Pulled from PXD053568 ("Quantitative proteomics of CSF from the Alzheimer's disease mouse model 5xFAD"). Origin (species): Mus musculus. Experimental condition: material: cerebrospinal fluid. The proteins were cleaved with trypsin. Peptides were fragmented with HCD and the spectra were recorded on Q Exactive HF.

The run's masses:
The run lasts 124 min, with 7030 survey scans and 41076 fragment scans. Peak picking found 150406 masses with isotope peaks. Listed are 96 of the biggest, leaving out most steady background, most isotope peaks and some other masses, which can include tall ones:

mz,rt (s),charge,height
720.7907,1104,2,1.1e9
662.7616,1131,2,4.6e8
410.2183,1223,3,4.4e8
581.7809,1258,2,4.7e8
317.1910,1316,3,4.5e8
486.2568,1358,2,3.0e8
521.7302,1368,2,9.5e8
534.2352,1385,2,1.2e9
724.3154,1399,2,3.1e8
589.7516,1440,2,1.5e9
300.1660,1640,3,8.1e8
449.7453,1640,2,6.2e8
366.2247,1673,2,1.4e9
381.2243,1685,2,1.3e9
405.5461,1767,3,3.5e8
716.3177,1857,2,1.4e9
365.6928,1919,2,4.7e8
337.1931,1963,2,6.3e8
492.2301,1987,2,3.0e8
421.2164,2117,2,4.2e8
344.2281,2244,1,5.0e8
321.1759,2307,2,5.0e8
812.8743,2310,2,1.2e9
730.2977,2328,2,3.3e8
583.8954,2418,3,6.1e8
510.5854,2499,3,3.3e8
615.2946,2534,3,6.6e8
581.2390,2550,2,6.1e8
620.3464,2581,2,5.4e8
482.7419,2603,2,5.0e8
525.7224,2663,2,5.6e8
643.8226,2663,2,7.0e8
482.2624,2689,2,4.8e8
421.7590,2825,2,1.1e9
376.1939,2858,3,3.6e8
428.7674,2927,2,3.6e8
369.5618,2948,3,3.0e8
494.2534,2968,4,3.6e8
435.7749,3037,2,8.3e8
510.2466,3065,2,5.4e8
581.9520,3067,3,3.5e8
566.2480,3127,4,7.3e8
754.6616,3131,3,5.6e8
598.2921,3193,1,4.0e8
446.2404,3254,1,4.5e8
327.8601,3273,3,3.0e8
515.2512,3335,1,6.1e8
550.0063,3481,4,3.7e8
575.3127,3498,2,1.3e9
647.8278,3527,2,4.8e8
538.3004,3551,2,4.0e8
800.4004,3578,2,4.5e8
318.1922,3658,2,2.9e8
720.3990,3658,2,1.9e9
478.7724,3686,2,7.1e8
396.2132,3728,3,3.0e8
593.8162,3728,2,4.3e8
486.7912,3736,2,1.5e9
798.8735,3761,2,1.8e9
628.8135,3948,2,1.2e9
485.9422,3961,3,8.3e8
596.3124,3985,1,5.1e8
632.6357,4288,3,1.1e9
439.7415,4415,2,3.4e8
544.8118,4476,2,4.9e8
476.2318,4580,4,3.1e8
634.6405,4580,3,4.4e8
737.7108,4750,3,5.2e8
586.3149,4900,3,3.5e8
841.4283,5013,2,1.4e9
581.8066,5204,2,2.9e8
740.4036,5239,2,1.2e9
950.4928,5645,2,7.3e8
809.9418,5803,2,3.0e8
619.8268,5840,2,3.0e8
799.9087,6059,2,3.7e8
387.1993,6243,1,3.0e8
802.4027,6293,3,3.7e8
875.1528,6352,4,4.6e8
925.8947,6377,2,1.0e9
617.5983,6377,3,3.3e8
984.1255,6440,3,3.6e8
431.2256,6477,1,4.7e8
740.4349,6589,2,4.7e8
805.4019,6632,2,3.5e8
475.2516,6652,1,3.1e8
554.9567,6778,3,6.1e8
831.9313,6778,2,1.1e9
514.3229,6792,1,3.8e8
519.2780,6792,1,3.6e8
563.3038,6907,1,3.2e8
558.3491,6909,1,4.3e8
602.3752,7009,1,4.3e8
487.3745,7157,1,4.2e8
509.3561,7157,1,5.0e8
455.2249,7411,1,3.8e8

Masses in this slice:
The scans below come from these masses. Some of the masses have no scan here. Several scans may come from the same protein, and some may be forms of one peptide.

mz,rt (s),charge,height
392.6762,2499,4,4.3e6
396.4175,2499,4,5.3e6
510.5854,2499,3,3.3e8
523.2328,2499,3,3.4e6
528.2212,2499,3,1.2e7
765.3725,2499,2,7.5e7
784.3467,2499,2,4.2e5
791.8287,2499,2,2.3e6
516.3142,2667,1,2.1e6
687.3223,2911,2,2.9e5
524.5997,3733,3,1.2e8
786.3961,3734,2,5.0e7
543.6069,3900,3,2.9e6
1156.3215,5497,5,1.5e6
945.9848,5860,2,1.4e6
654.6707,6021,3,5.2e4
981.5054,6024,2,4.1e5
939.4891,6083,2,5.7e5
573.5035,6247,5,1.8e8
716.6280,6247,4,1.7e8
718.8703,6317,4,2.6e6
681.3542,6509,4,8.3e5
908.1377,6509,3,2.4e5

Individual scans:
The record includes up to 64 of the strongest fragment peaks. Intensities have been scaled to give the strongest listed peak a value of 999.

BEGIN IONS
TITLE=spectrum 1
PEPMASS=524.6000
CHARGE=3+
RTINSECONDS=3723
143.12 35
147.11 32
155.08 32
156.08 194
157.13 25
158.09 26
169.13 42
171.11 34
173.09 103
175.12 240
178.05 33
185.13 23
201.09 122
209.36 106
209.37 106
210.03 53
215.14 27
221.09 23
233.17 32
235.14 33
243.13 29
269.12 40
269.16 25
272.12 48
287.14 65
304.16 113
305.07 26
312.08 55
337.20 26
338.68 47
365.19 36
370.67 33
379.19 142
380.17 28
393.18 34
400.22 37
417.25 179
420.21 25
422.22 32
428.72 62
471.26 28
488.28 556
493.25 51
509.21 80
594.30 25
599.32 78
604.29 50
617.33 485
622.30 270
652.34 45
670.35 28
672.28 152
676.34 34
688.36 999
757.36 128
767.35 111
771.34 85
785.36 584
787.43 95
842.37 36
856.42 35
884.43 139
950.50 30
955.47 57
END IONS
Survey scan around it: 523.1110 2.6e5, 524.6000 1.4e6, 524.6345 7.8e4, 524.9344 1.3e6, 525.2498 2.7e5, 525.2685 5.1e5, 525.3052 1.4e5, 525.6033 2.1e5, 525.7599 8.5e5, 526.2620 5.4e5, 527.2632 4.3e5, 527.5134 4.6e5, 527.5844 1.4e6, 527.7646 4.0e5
Peak labels:
* 175.12 = y1 +R
* 304.16 = y2 +E
* 417.25 = y3 +L
* 488.28 = y4 +A
* 617.33 = y5 +E
* 688.36 = y6 +A
* 787.43 = y7 +V
* 950.50 = y8 +Y
* 171.11 = b2 +IG
* 365.19 = b4 +GH
* 422.22 = b5 +G
* 493.25 = b6 +A
* 622.30 = b7 +E
* 785.36 = b8 +Y
* 393.18 = b8++
* 884.43 = b9 +V
* 955.47 = b10 +A
* 158.09 = y1-NH3
* 287.14 = y2-NH3
* 400.22 = y3-NH3
* 471.26 = y4-NH3
* 599.32 = y5-H2O
* 670.35 = y6-H2O
* 604.29 = b7-H2O
* 767.35 = b8-H2O
* 143.12 = a2
* 337.20 = a4
* 594.30 = a7
* 757.36 = a8
* 157.13 = internal AL-CO
* 173.09 = internal AE-CO
* 185.13 = internal AL
* 201.09 = internal AE
* 215.14 = internal LE-CO
* 243.13 = internal LE
* 272.12 = internal AEA
Match: IGGHGAEYVAEALER
Assignment confidence: 0.99
Also possible: -

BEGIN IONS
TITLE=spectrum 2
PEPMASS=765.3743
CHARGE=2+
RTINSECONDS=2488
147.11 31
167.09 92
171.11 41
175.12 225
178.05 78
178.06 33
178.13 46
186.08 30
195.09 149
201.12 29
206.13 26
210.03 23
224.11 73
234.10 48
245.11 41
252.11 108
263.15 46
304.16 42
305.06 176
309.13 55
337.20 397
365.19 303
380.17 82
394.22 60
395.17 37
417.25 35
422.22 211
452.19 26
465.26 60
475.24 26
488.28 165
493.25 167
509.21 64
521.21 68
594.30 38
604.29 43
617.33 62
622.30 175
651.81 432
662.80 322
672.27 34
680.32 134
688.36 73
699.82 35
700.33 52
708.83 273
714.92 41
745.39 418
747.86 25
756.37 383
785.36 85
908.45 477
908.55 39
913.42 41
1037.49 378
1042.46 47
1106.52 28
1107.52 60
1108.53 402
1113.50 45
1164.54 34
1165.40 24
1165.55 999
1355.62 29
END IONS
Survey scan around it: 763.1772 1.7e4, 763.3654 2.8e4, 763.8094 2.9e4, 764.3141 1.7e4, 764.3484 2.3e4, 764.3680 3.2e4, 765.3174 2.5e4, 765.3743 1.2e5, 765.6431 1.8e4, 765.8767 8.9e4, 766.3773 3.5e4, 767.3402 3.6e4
Peak labels:
* 175.12 = y1 +R
* 304.16 = y2 +E
* 417.25 = y3 +L
* 488.28 = y4 +A
* 617.33 = y5 +E
* 688.36 = y6 +A
* 745.39 = y7 +G
* 908.45 = y8 +Y
* 1037.49 = y9 +E
* 1108.53 = y10 +A
* 1165.55 = y11 +G
* 651.81 = y12++ +H
* 680.32 = y13++ +G
* 708.83 = y14++ +G
* 171.11 = b2 +IG
* 365.19 = b4 +GH
* 422.22 = b5 +G
* 493.25 = b6 +A
* 622.30 = b7 +E
* 785.36 = b8 +Y
* 913.42 = b10 +GA
* 1042.46 = b11 +E
* 1113.50 = b12 +A
* 1355.62 = b14 +LE
* 699.82 = y14-H2O++
* 475.24 = b6-H2O
* 604.29 = b7-H2O
* 337.20 = a4
* 394.22 = a5
* 465.26 = a6
* 594.30 = a7
* 756.37 = precursor-H2O++
* 167.09 = internal GH-CO
* 195.09 = internal GH
* 252.11 = internal GGH
* 309.13 = internal GGHG
* 395.17 = internal HGAE
* 700.33 = y14-H2O++ 13C
Match: IGGHGAEYGAEALER
Assignment confidence: 0.99
Also possible: -

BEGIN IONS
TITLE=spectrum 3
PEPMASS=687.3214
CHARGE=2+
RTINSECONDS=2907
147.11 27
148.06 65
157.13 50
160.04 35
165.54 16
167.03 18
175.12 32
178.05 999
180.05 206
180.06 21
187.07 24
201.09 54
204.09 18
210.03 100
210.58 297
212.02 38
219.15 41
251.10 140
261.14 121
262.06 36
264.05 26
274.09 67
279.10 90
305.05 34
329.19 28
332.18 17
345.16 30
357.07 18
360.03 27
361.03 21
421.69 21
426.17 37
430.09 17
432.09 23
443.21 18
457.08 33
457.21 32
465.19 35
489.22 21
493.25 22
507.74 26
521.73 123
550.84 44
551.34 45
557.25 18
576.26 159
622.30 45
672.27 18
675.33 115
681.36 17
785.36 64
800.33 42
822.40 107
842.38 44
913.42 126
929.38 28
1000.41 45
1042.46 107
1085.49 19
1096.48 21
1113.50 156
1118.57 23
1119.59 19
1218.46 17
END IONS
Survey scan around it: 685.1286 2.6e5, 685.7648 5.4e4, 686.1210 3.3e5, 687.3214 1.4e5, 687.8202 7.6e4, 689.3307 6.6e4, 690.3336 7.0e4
Relative to scan 2, the neutral mass is about 156.11 Da lighter. Recurring here: scan 2's b6, b7, b8, b10, b11 and b12. Shifted by that mass: that scan's y2 to 148.06 (y1 here), y3 to 261.14 (y2 here), y4 to 332.18 (y3 here).
Peak labels:
* 148.06 = y1 +E
* 261.14 = y2 +L
* 332.18 = y3 +A
* 493.25 = b6
* 622.30 = b7 +E
* 785.36 = b8 +Y
* 842.38 = b9 +G
* 421.69 = b9++
* 913.42 = b10 +A
* 457.21 = b10++
* 1042.46 = b11 +E
* 521.73 = b11++
* 1113.50 = b12 +A
* 557.25 = b12++
* 443.21 = y4-H2O
Match: IGGHGAEYGAEALE
Assignment confidence: 0.99
Also possible: -

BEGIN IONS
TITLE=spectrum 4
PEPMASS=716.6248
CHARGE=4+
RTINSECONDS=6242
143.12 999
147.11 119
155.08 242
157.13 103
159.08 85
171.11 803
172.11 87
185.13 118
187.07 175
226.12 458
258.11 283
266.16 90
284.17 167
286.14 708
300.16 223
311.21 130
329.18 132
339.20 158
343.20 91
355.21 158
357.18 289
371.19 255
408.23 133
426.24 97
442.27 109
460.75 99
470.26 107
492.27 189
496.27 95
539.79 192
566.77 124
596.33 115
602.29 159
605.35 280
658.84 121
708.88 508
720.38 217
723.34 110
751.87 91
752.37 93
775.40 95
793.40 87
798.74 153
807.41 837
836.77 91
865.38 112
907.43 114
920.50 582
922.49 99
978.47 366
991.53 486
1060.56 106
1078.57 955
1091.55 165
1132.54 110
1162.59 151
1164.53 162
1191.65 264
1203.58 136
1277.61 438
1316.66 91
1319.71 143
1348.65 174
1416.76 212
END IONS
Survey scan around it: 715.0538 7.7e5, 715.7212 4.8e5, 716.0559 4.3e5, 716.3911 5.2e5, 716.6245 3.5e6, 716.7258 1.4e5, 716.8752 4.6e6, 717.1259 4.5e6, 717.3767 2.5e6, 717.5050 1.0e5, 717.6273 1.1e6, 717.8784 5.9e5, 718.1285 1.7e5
Peak labels:
* 147.11 = y1 +K
* 284.17 = y2 +H
* 355.21 = y3 +A
* 492.27 = y4 +H
* 605.35 = y5 +L
* 720.38 = y6 +D
* 807.41 = y7 +S
* 920.50 = y8 +L
* 460.75 = y8++
* 991.53 = y9 +A
* 496.27 = y9++
* 1078.57 = y10 +S
* 539.79 = y10++
* 1191.65 = y11 +L
* 596.33 = y11++
* 1319.71 = y13 +GA
* 1416.76 = y14 +P
* 708.88 = y14++
* 798.74 = y24+++
* 171.11 = b2 +VA
* 286.14 = b3 +D
* 357.18 = b4 +A
* 470.26 = b5 +L
* 266.16 = y2-H2O
* 1060.56 = y10-H2O
* 143.12 = a2
* 329.18 = a4
* 442.27 = a5
* 155.08 = internal PG
* 157.13 = internal AL-CO
* 159.08 = internal SA
* 185.13 = internal AL
* 187.07 = internal AD
* 226.12 = internal PGA
* 258.11 = internal ADA
* 300.16 = internal DAL
* 339.20 = internal LPGA
* 343.20 = internal ALSA
* 371.19 = internal ADAL
* 426.24 = internal PGALS
Match: VADALANAAGHLDDLPGALSALSDLHAHK
Assignment confidence: 0.99
Also possible: -

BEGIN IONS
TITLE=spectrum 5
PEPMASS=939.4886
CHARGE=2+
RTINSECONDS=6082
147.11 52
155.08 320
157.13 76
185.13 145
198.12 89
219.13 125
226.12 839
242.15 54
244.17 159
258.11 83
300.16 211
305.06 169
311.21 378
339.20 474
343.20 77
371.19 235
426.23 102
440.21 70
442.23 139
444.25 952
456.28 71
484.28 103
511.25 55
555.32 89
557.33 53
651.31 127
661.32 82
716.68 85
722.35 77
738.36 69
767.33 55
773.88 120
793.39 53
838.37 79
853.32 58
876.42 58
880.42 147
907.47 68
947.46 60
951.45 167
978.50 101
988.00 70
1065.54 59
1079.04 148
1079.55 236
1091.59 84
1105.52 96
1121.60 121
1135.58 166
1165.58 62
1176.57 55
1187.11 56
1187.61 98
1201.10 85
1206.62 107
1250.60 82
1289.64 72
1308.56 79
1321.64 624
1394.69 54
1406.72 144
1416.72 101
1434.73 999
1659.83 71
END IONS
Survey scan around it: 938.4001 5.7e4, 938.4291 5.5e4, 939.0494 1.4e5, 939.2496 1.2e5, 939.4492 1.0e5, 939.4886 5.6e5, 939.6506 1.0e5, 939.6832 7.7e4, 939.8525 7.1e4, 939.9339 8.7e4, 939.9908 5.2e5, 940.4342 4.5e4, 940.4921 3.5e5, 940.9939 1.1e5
Peak labels:
* 219.13 = y2 +LS
* 444.25 = y5 +PGA
* 557.33 = y6 +L
* 1165.58 = y12
* 1394.69 = y15 +ASA
* 185.13 = b2 +IA
* 300.16 = b3 +D
* 371.19 = b4 +A
* 484.28 = b5 +L
* 555.32 = b6 +A
* 978.50 = b11
* 1091.59 = b12 +L
* 1206.62 = b13 +D
* 1321.64 = b14 +D
* 661.32 = b14++
* 1434.73 = b15 +L
* 1659.83 = b18 +PGA
* 426.23 = y5-H2O
* 1416.72 = b15-H2O
* 157.13 = a2
* 343.20 = a4
* 456.28 = a5
* 1406.72 = a15
* 155.08 = internal PG
* 226.12 = internal PGA
* 242.15 = internal GAL
* 258.11 = internal ADA
* 339.20 = internal LPGA
Match: IADALASAAGHLDDLPGALS
Assignment confidence: 0.99
Also possible: -

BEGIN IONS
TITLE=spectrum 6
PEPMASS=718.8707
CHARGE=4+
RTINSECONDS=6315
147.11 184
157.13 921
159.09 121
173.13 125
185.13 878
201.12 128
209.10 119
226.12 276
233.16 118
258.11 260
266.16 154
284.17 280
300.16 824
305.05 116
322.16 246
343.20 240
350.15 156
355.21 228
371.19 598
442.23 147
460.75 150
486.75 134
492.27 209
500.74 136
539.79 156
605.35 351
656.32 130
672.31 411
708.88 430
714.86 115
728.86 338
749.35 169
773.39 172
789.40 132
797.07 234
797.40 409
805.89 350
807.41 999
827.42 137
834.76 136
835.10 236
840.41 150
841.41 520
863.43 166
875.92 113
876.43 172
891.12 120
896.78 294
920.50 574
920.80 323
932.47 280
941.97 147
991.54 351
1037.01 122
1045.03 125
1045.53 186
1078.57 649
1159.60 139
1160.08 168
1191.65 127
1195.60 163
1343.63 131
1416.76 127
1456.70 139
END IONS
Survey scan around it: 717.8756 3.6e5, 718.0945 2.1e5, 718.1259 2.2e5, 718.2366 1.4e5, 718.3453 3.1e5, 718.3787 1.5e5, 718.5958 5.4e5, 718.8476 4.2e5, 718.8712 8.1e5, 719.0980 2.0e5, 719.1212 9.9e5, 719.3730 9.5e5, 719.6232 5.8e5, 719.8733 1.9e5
Peak labels: none
Match: unidentified

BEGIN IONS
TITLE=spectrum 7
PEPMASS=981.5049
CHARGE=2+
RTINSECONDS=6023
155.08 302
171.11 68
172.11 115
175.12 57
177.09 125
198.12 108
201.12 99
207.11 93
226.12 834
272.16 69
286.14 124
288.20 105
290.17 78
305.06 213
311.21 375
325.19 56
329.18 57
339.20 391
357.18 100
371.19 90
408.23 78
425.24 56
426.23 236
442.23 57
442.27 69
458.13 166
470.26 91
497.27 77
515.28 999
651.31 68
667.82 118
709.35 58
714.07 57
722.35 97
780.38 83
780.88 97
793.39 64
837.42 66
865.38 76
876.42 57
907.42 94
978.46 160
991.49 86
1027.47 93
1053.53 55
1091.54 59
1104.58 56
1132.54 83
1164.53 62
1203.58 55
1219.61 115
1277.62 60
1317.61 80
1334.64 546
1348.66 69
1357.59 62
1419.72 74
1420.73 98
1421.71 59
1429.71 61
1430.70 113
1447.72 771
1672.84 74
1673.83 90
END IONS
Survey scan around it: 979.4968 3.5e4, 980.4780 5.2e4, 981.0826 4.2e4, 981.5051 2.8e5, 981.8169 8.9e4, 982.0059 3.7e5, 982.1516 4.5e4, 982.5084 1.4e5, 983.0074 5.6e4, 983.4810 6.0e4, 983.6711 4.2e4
Compared with scan 4, this peptide measures about 901.47 Da lighter. Recurring here: scan 4's b2, b3, b4 and b5. Shifted by that mass: scan 4's y10 to 177.09 (y2 here), y11 to 290.17 (y3 here), y14 to 515.28 (y6 here).
Peak labels:
* 177.09 = y2 +SA
* 290.17 = y3 +L
* 515.28 = y6 +PGA
* 1421.71 = y15
* 171.11 = b2 +VA
* 286.14 = b3 +D
* 357.18 = b4 +A
* 470.26 = b5 +L
* 991.49 = b11
* 1104.58 = b12 +L
* 1219.61 = b13 +D
* 1334.64 = b14 +D
* 667.82 = b14++
* 1447.72 = b15 +L
* 1672.84 = b18 +PGA
* 272.16 = y3-H2O
* 497.27 = y6-H2O
* 709.35 = b8-NH3
* 1317.61 = b14-NH3
* 1429.71 = b15-H2O
* 1430.70 = b15-NH3
* 329.18 = a4
* 442.27 = a5
* 1419.72 = a15
* 155.08 = internal PG
* 201.12 = internal LS
* 226.12 = internal PGA
* 339.20 = internal LPGA
* 371.19 = internal ADAL
* 426.23 = internal PGALS
* 1420.73 = a15 13C
* 1673.83 = b18 13C
Match: VADALANAAGHLDDLPGALSA
Assignment confidence: 0.99
Also possible: -

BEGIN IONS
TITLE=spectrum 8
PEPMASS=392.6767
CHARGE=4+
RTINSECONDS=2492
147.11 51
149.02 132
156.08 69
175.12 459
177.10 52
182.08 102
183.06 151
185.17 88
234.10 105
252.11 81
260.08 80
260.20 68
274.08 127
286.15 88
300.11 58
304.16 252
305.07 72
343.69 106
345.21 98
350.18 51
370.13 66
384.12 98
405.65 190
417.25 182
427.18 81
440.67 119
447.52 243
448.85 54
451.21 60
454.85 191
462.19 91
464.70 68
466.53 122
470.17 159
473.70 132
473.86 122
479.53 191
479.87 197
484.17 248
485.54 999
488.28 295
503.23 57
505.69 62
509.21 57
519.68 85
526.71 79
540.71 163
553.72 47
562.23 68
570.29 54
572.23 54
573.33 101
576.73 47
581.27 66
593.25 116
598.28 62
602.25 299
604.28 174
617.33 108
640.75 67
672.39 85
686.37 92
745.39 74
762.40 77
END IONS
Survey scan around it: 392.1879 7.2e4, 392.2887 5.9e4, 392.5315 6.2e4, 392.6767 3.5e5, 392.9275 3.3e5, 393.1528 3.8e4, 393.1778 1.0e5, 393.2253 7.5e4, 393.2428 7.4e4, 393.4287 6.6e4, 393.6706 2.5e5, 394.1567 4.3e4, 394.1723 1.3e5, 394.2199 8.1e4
Relative to scan 2, this peptide measures about 37.94 Da heavier. Shared peaks include that scan's y1, y2, y3, y4, y5 and y7.
Peak labels:
* 175.12 = y1 +R
* 304.16 = y2 +E
* 417.25 = y3 +L
* 488.28 = y4 +A
* 617.33 = y5 +E
* 745.39 = y7 +GA
* 602.25 = y11++
* 447.52 = y12+++ +H
* 466.53 = y13+++ +G
* 485.54 = y14+++ +G
* 440.67 = b9++
* 540.71 = b11++ +AE
* 286.15 = y2-H2O
* 593.25 = y11-H2O++
* 252.11 = internal GGH
Match: IGGHGAEYGAEALER, carrying a calcium ion in place of two protons (+37.947 Da) at an undetermined site
Assignment confidence: 0.90
Also possible: -

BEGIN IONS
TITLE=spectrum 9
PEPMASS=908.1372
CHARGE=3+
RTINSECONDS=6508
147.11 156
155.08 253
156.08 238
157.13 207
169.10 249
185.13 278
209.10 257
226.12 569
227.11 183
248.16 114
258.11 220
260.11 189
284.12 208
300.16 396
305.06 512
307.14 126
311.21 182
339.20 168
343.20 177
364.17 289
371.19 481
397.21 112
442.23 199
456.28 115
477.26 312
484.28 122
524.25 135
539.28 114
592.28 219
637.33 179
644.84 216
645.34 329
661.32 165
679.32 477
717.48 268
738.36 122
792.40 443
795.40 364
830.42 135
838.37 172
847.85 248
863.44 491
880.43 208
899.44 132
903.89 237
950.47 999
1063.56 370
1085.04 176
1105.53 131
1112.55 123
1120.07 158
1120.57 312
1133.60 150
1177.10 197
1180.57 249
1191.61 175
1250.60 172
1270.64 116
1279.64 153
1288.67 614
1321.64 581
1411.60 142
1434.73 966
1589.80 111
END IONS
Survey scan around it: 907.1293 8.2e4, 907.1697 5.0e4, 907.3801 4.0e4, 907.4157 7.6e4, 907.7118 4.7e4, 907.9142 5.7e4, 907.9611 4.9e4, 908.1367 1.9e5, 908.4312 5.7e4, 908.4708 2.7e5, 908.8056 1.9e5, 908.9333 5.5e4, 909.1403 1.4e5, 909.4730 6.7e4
Relative to scan 5, the neutral mass is about 844.43 Da heavier. The peaks in common include that scan's b2, b3, b4, b5, b14, b14++ and b15. Shifted by that mass: that scan's y2 to 1063.56 (y10 here), y5 to 1288.67 (y13 here).
Peak labels:
* 156.08 = y1 +H
* 227.11 = y2 +A
* 364.17 = y3 +H
* 477.26 = y4 +L
* 592.28 = y5 +D
* 679.32 = y6 +S
* 792.40 = y7 +L
* 863.44 = y8 +A
* 950.47 = y9 +S
* 1063.56 = y10 +L
* 1191.61 = y12 +GA
* 1288.67 = y13 +P
* 644.84 = y13++
* 1120.07 = y23++
* 185.13 = b2 +IA
* 300.16 = b3 +D
* 371.19 = b4 +A
* 484.28 = b5 +L
* 1321.64 = b14
* 661.32 = b14++
* 1434.73 = b15 +L
* 830.42 = b18++ +PGA
* 209.10 = y2-H2O
* 157.13 = a2
* 343.20 = a4
* 456.28 = a5
* 155.08 = internal PG
* 226.12 = internal PGA
* 258.11 = internal ADA
* 339.20 = internal LPGA
* 645.34 = y13++ 13C
* 1120.57 = y23++ 13C
Match: IADALASAAGHLDDLPGALSALSDLHAH
Assignment confidence: 0.99
Also possible: -

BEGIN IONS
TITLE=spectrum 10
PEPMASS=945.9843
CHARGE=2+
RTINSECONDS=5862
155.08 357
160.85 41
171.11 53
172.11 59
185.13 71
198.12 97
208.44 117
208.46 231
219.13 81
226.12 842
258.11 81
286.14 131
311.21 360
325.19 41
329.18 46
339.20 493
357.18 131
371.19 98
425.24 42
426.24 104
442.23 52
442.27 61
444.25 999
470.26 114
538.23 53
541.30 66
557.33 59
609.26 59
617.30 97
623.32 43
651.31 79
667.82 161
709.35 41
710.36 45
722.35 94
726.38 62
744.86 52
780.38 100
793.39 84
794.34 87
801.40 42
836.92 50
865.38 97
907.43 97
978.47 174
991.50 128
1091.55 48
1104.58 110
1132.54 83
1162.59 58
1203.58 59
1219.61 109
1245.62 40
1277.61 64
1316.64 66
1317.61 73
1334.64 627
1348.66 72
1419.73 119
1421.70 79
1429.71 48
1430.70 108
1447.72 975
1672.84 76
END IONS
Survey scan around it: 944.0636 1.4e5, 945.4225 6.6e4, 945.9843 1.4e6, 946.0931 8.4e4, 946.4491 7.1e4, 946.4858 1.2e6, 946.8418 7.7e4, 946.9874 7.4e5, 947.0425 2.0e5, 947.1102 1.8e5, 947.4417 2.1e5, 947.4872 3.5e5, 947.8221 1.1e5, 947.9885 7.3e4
Compared with scan 7, this peptide measures about 71.04 Da lighter. Recurring here: scan 7's b5, b11, b12, b13, b14, b14++, b15 and b18. Moved by the same mass: that scan's y3 to 219.13 (y2 here), y6 to 444.25 (y5 here).
Peak labels:
* 219.13 = y2 +LS
* 444.25 = y5 +PGA
* 557.33 = y6 +L
* 1421.70 = y15
* 171.11 = b2 +VA
* 286.14 = b3 +D
* 357.18 = b4 +A
* 470.26 = b5 +L
* 541.30 = b6 +A
* 726.38 = b8 +NA
* 991.50 = b11 +AGH
* 1104.58 = b12 +L
* 1219.61 = b13 +D
* 1334.64 = b14 +D
* 667.82 = b14++
* 1447.72 = b15 +L
* 801.40 = b17++ +PG
* 1672.84 = b18 +A
* 836.92 = b18++
* 329.18 = y4-H2O
* 426.24 = y5-H2O
* 709.35 = b8-NH3
* 1317.61 = b14-NH3
* 1429.71 = b15-H2O
* 1430.70 = b15-NH3
* 442.27 = a5
* 1419.73 = a15
* 155.08 = internal PG
* 185.13 = internal AL
* 226.12 = internal PGA
* 258.11 = internal ADA
* 339.20 = internal LPGA
* 371.19 = internal ADAL
Match: VADALANAAGHLDDLPGALS
Assignment confidence: 0.99
Also possible: -

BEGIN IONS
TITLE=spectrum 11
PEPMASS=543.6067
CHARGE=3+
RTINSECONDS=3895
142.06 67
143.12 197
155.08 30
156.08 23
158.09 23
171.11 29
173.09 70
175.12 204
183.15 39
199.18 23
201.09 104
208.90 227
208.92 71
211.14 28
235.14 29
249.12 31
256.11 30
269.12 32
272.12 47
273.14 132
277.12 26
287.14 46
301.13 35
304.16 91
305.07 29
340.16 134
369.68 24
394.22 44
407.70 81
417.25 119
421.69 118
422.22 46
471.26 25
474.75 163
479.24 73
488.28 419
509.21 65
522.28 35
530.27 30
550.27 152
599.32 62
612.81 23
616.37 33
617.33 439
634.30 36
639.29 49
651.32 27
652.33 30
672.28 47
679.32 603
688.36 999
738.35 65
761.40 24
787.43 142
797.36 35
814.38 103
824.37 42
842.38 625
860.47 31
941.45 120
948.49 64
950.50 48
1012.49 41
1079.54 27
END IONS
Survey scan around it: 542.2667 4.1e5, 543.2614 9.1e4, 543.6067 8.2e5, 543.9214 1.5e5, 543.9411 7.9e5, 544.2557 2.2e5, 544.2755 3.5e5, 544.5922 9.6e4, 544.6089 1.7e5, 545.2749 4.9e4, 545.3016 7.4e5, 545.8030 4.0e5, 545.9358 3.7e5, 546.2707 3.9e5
Peak labels:
* 175.12 = y1 +R
* 304.16 = y2 +E
* 417.25 = y3 +L
* 488.28 = y4 +A
* 617.33 = y5 +E
* 688.36 = y6 +A
* 787.43 = y7 +V
* 394.22 = y7++
* 950.50 = y8 +Y
* 1079.54 = y9 +E
* 171.11 = b2 +IG
* 479.24 = b5 +GH(+57.02)G
* 550.27 = b6 +A
* 679.32 = b7 +E
* 340.16 = b7++
* 842.38 = b8 +Y
* 421.69 = b8++
* 941.45 = b9 +V
* 1012.49 = b10 +A
* 158.09 = y1-NH3
* 287.14 = y2-NH3
* 471.26 = y4-NH3
* 599.32 = y5-H2O
* 824.37 = b8-H2O
* 143.12 = a2
* 522.28 = a6
* 651.32 = a7
* 814.38 = a8
* 173.09 = internal AE-CO
* 201.09 = internal AE
* 272.12 = internal AEA
Match: IGGH(+57.02)GAEYVAEALER
Assignment confidence: 0.35
Also possible: (+57.02)-IGGHGAEYVAEALER, probability 0.35; anything else, probability 0.30

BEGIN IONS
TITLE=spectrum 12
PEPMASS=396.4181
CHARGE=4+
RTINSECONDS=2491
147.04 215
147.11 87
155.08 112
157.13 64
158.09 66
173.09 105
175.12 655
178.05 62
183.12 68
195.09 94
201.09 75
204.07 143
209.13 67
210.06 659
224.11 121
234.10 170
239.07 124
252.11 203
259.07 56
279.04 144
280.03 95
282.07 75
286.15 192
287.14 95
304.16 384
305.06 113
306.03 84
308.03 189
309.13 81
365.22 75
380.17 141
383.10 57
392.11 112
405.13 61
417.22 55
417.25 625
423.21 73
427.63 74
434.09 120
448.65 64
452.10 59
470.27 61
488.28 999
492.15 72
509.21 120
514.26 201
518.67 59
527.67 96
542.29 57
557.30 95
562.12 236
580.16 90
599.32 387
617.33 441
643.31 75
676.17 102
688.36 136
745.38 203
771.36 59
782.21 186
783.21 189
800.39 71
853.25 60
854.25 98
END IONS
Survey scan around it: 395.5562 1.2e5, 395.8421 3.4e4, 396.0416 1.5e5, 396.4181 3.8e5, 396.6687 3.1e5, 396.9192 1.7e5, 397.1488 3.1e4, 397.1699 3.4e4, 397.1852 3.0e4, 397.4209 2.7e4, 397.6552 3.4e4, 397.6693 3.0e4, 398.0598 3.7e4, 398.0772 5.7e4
Relative to scan 2, the neutral mass is about 52.91 Da heavier. The peaks in common include scan 2's y1, y2, y3, y4, y5, y6 and y7.
Peak labels:
* 175.12 = y1 +R
* 304.16 = y2 +E
* 417.25 = y3 +L
* 209.13 = y3++
* 488.28 = y4 +A
* 617.33 = y5 +E
* 688.36 = y6 +A
* 745.38 = y7 +G
* 158.09 = y1-NH3
* 286.15 = y2-H2O
* 287.14 = y2-NH3
* 470.27 = y4-H2O
* 599.32 = y5-H2O
* 173.09 = internal AE-CO
* 195.09 = internal GH
* 201.09 = internal AE
* 252.11 = internal GGH
* 309.13 = internal GGHG
Match: IGGHGAEYGAEALER with an iron(III) ion in place of three protons (+52.911 Da); the site is not settled
Assignment confidence: 0.90
Also possible: -

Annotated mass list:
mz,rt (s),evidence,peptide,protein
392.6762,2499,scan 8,IGGHGAEYGAEALER with a calcium ion in place of two protons (+37.947 Da); the site is not settled,Hba (or a close relative)
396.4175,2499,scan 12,IGGHGAEYGAEALER with an iron(III) ion in place of three protons (+52.911 Da); the site is not settled,Hba (or a close relative)
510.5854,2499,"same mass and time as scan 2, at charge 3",IGGHGAEYGAEALER,Hba (or a close relative)
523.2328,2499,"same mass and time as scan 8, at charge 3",IGGHGAEYGAEALER with a calcium ion in place of two protons (+37.947 Da) (unlocalised),Hba (or a close relative)
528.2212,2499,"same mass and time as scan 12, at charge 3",IGGHGAEYGAEALER + an iron(III) ion in place of three protons (+52.911 Da) (site open),Hba (or a close relative)
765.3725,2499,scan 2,IGGHGAEYGAEALER,Hba (or a close relative)
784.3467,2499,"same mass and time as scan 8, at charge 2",IGGHGAEYGAEALER with a calcium ion in place of two protons (+37.947 Da) (unlocalised),Hba (or a close relative)
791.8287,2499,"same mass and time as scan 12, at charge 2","IGGHGAEYGAEALER, carrying an iron(III) ion in place of three protons (+52.911 Da) at an undetermined site",Hba (or a close relative)
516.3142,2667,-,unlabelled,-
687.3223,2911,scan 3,IGGHGAEYGAEALE,Hba (or a close relative)
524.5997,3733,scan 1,IGGHGAEYVAEALER,a variant or close relative of Hba
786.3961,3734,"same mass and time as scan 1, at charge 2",IGGHGAEYVAEALER,a variant or close relative of Hba
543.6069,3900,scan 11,IGGH(+57.02)GAEYVAEALER (only a guess),"a variant or close relative of Hba, if the peptide is right"
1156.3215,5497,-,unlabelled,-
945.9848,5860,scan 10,VADALANAAGHLDDLPGALS,a variant or close relative of Hba
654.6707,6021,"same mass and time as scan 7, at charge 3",VADALANAAGHLDDLPGALSA,a variant or close relative of Hba
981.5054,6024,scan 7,VADALANAAGHLDDLPGALSA,a variant or close relative of Hba
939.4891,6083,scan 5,IADALASAAGHLDDLPGALS,a variant or close relative of Hba
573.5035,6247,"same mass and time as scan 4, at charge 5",VADALANAAGHLDDLPGALSALSDLHAHK,a variant or close relative of Hba
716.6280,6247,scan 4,VADALANAAGHLDDLPGALSALSDLHAHK,a variant or close relative of Hba
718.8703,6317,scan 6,unlabelled,-
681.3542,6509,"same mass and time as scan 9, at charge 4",IADALASAAGHLDDLPGALSALSDLHAH,a variant or close relative of Hba
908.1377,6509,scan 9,IADALASAAGHLDDLPGALSALSDLHAH,a variant or close relative of Hba

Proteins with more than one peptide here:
- Scans 1, 2, 3, 4, 5, 7, 8, 9, 10 and 12: 8 peptides of Hemoglobin subunit alpha (Hba, P01942) or of its close relatives. Scan 11 may belong here too.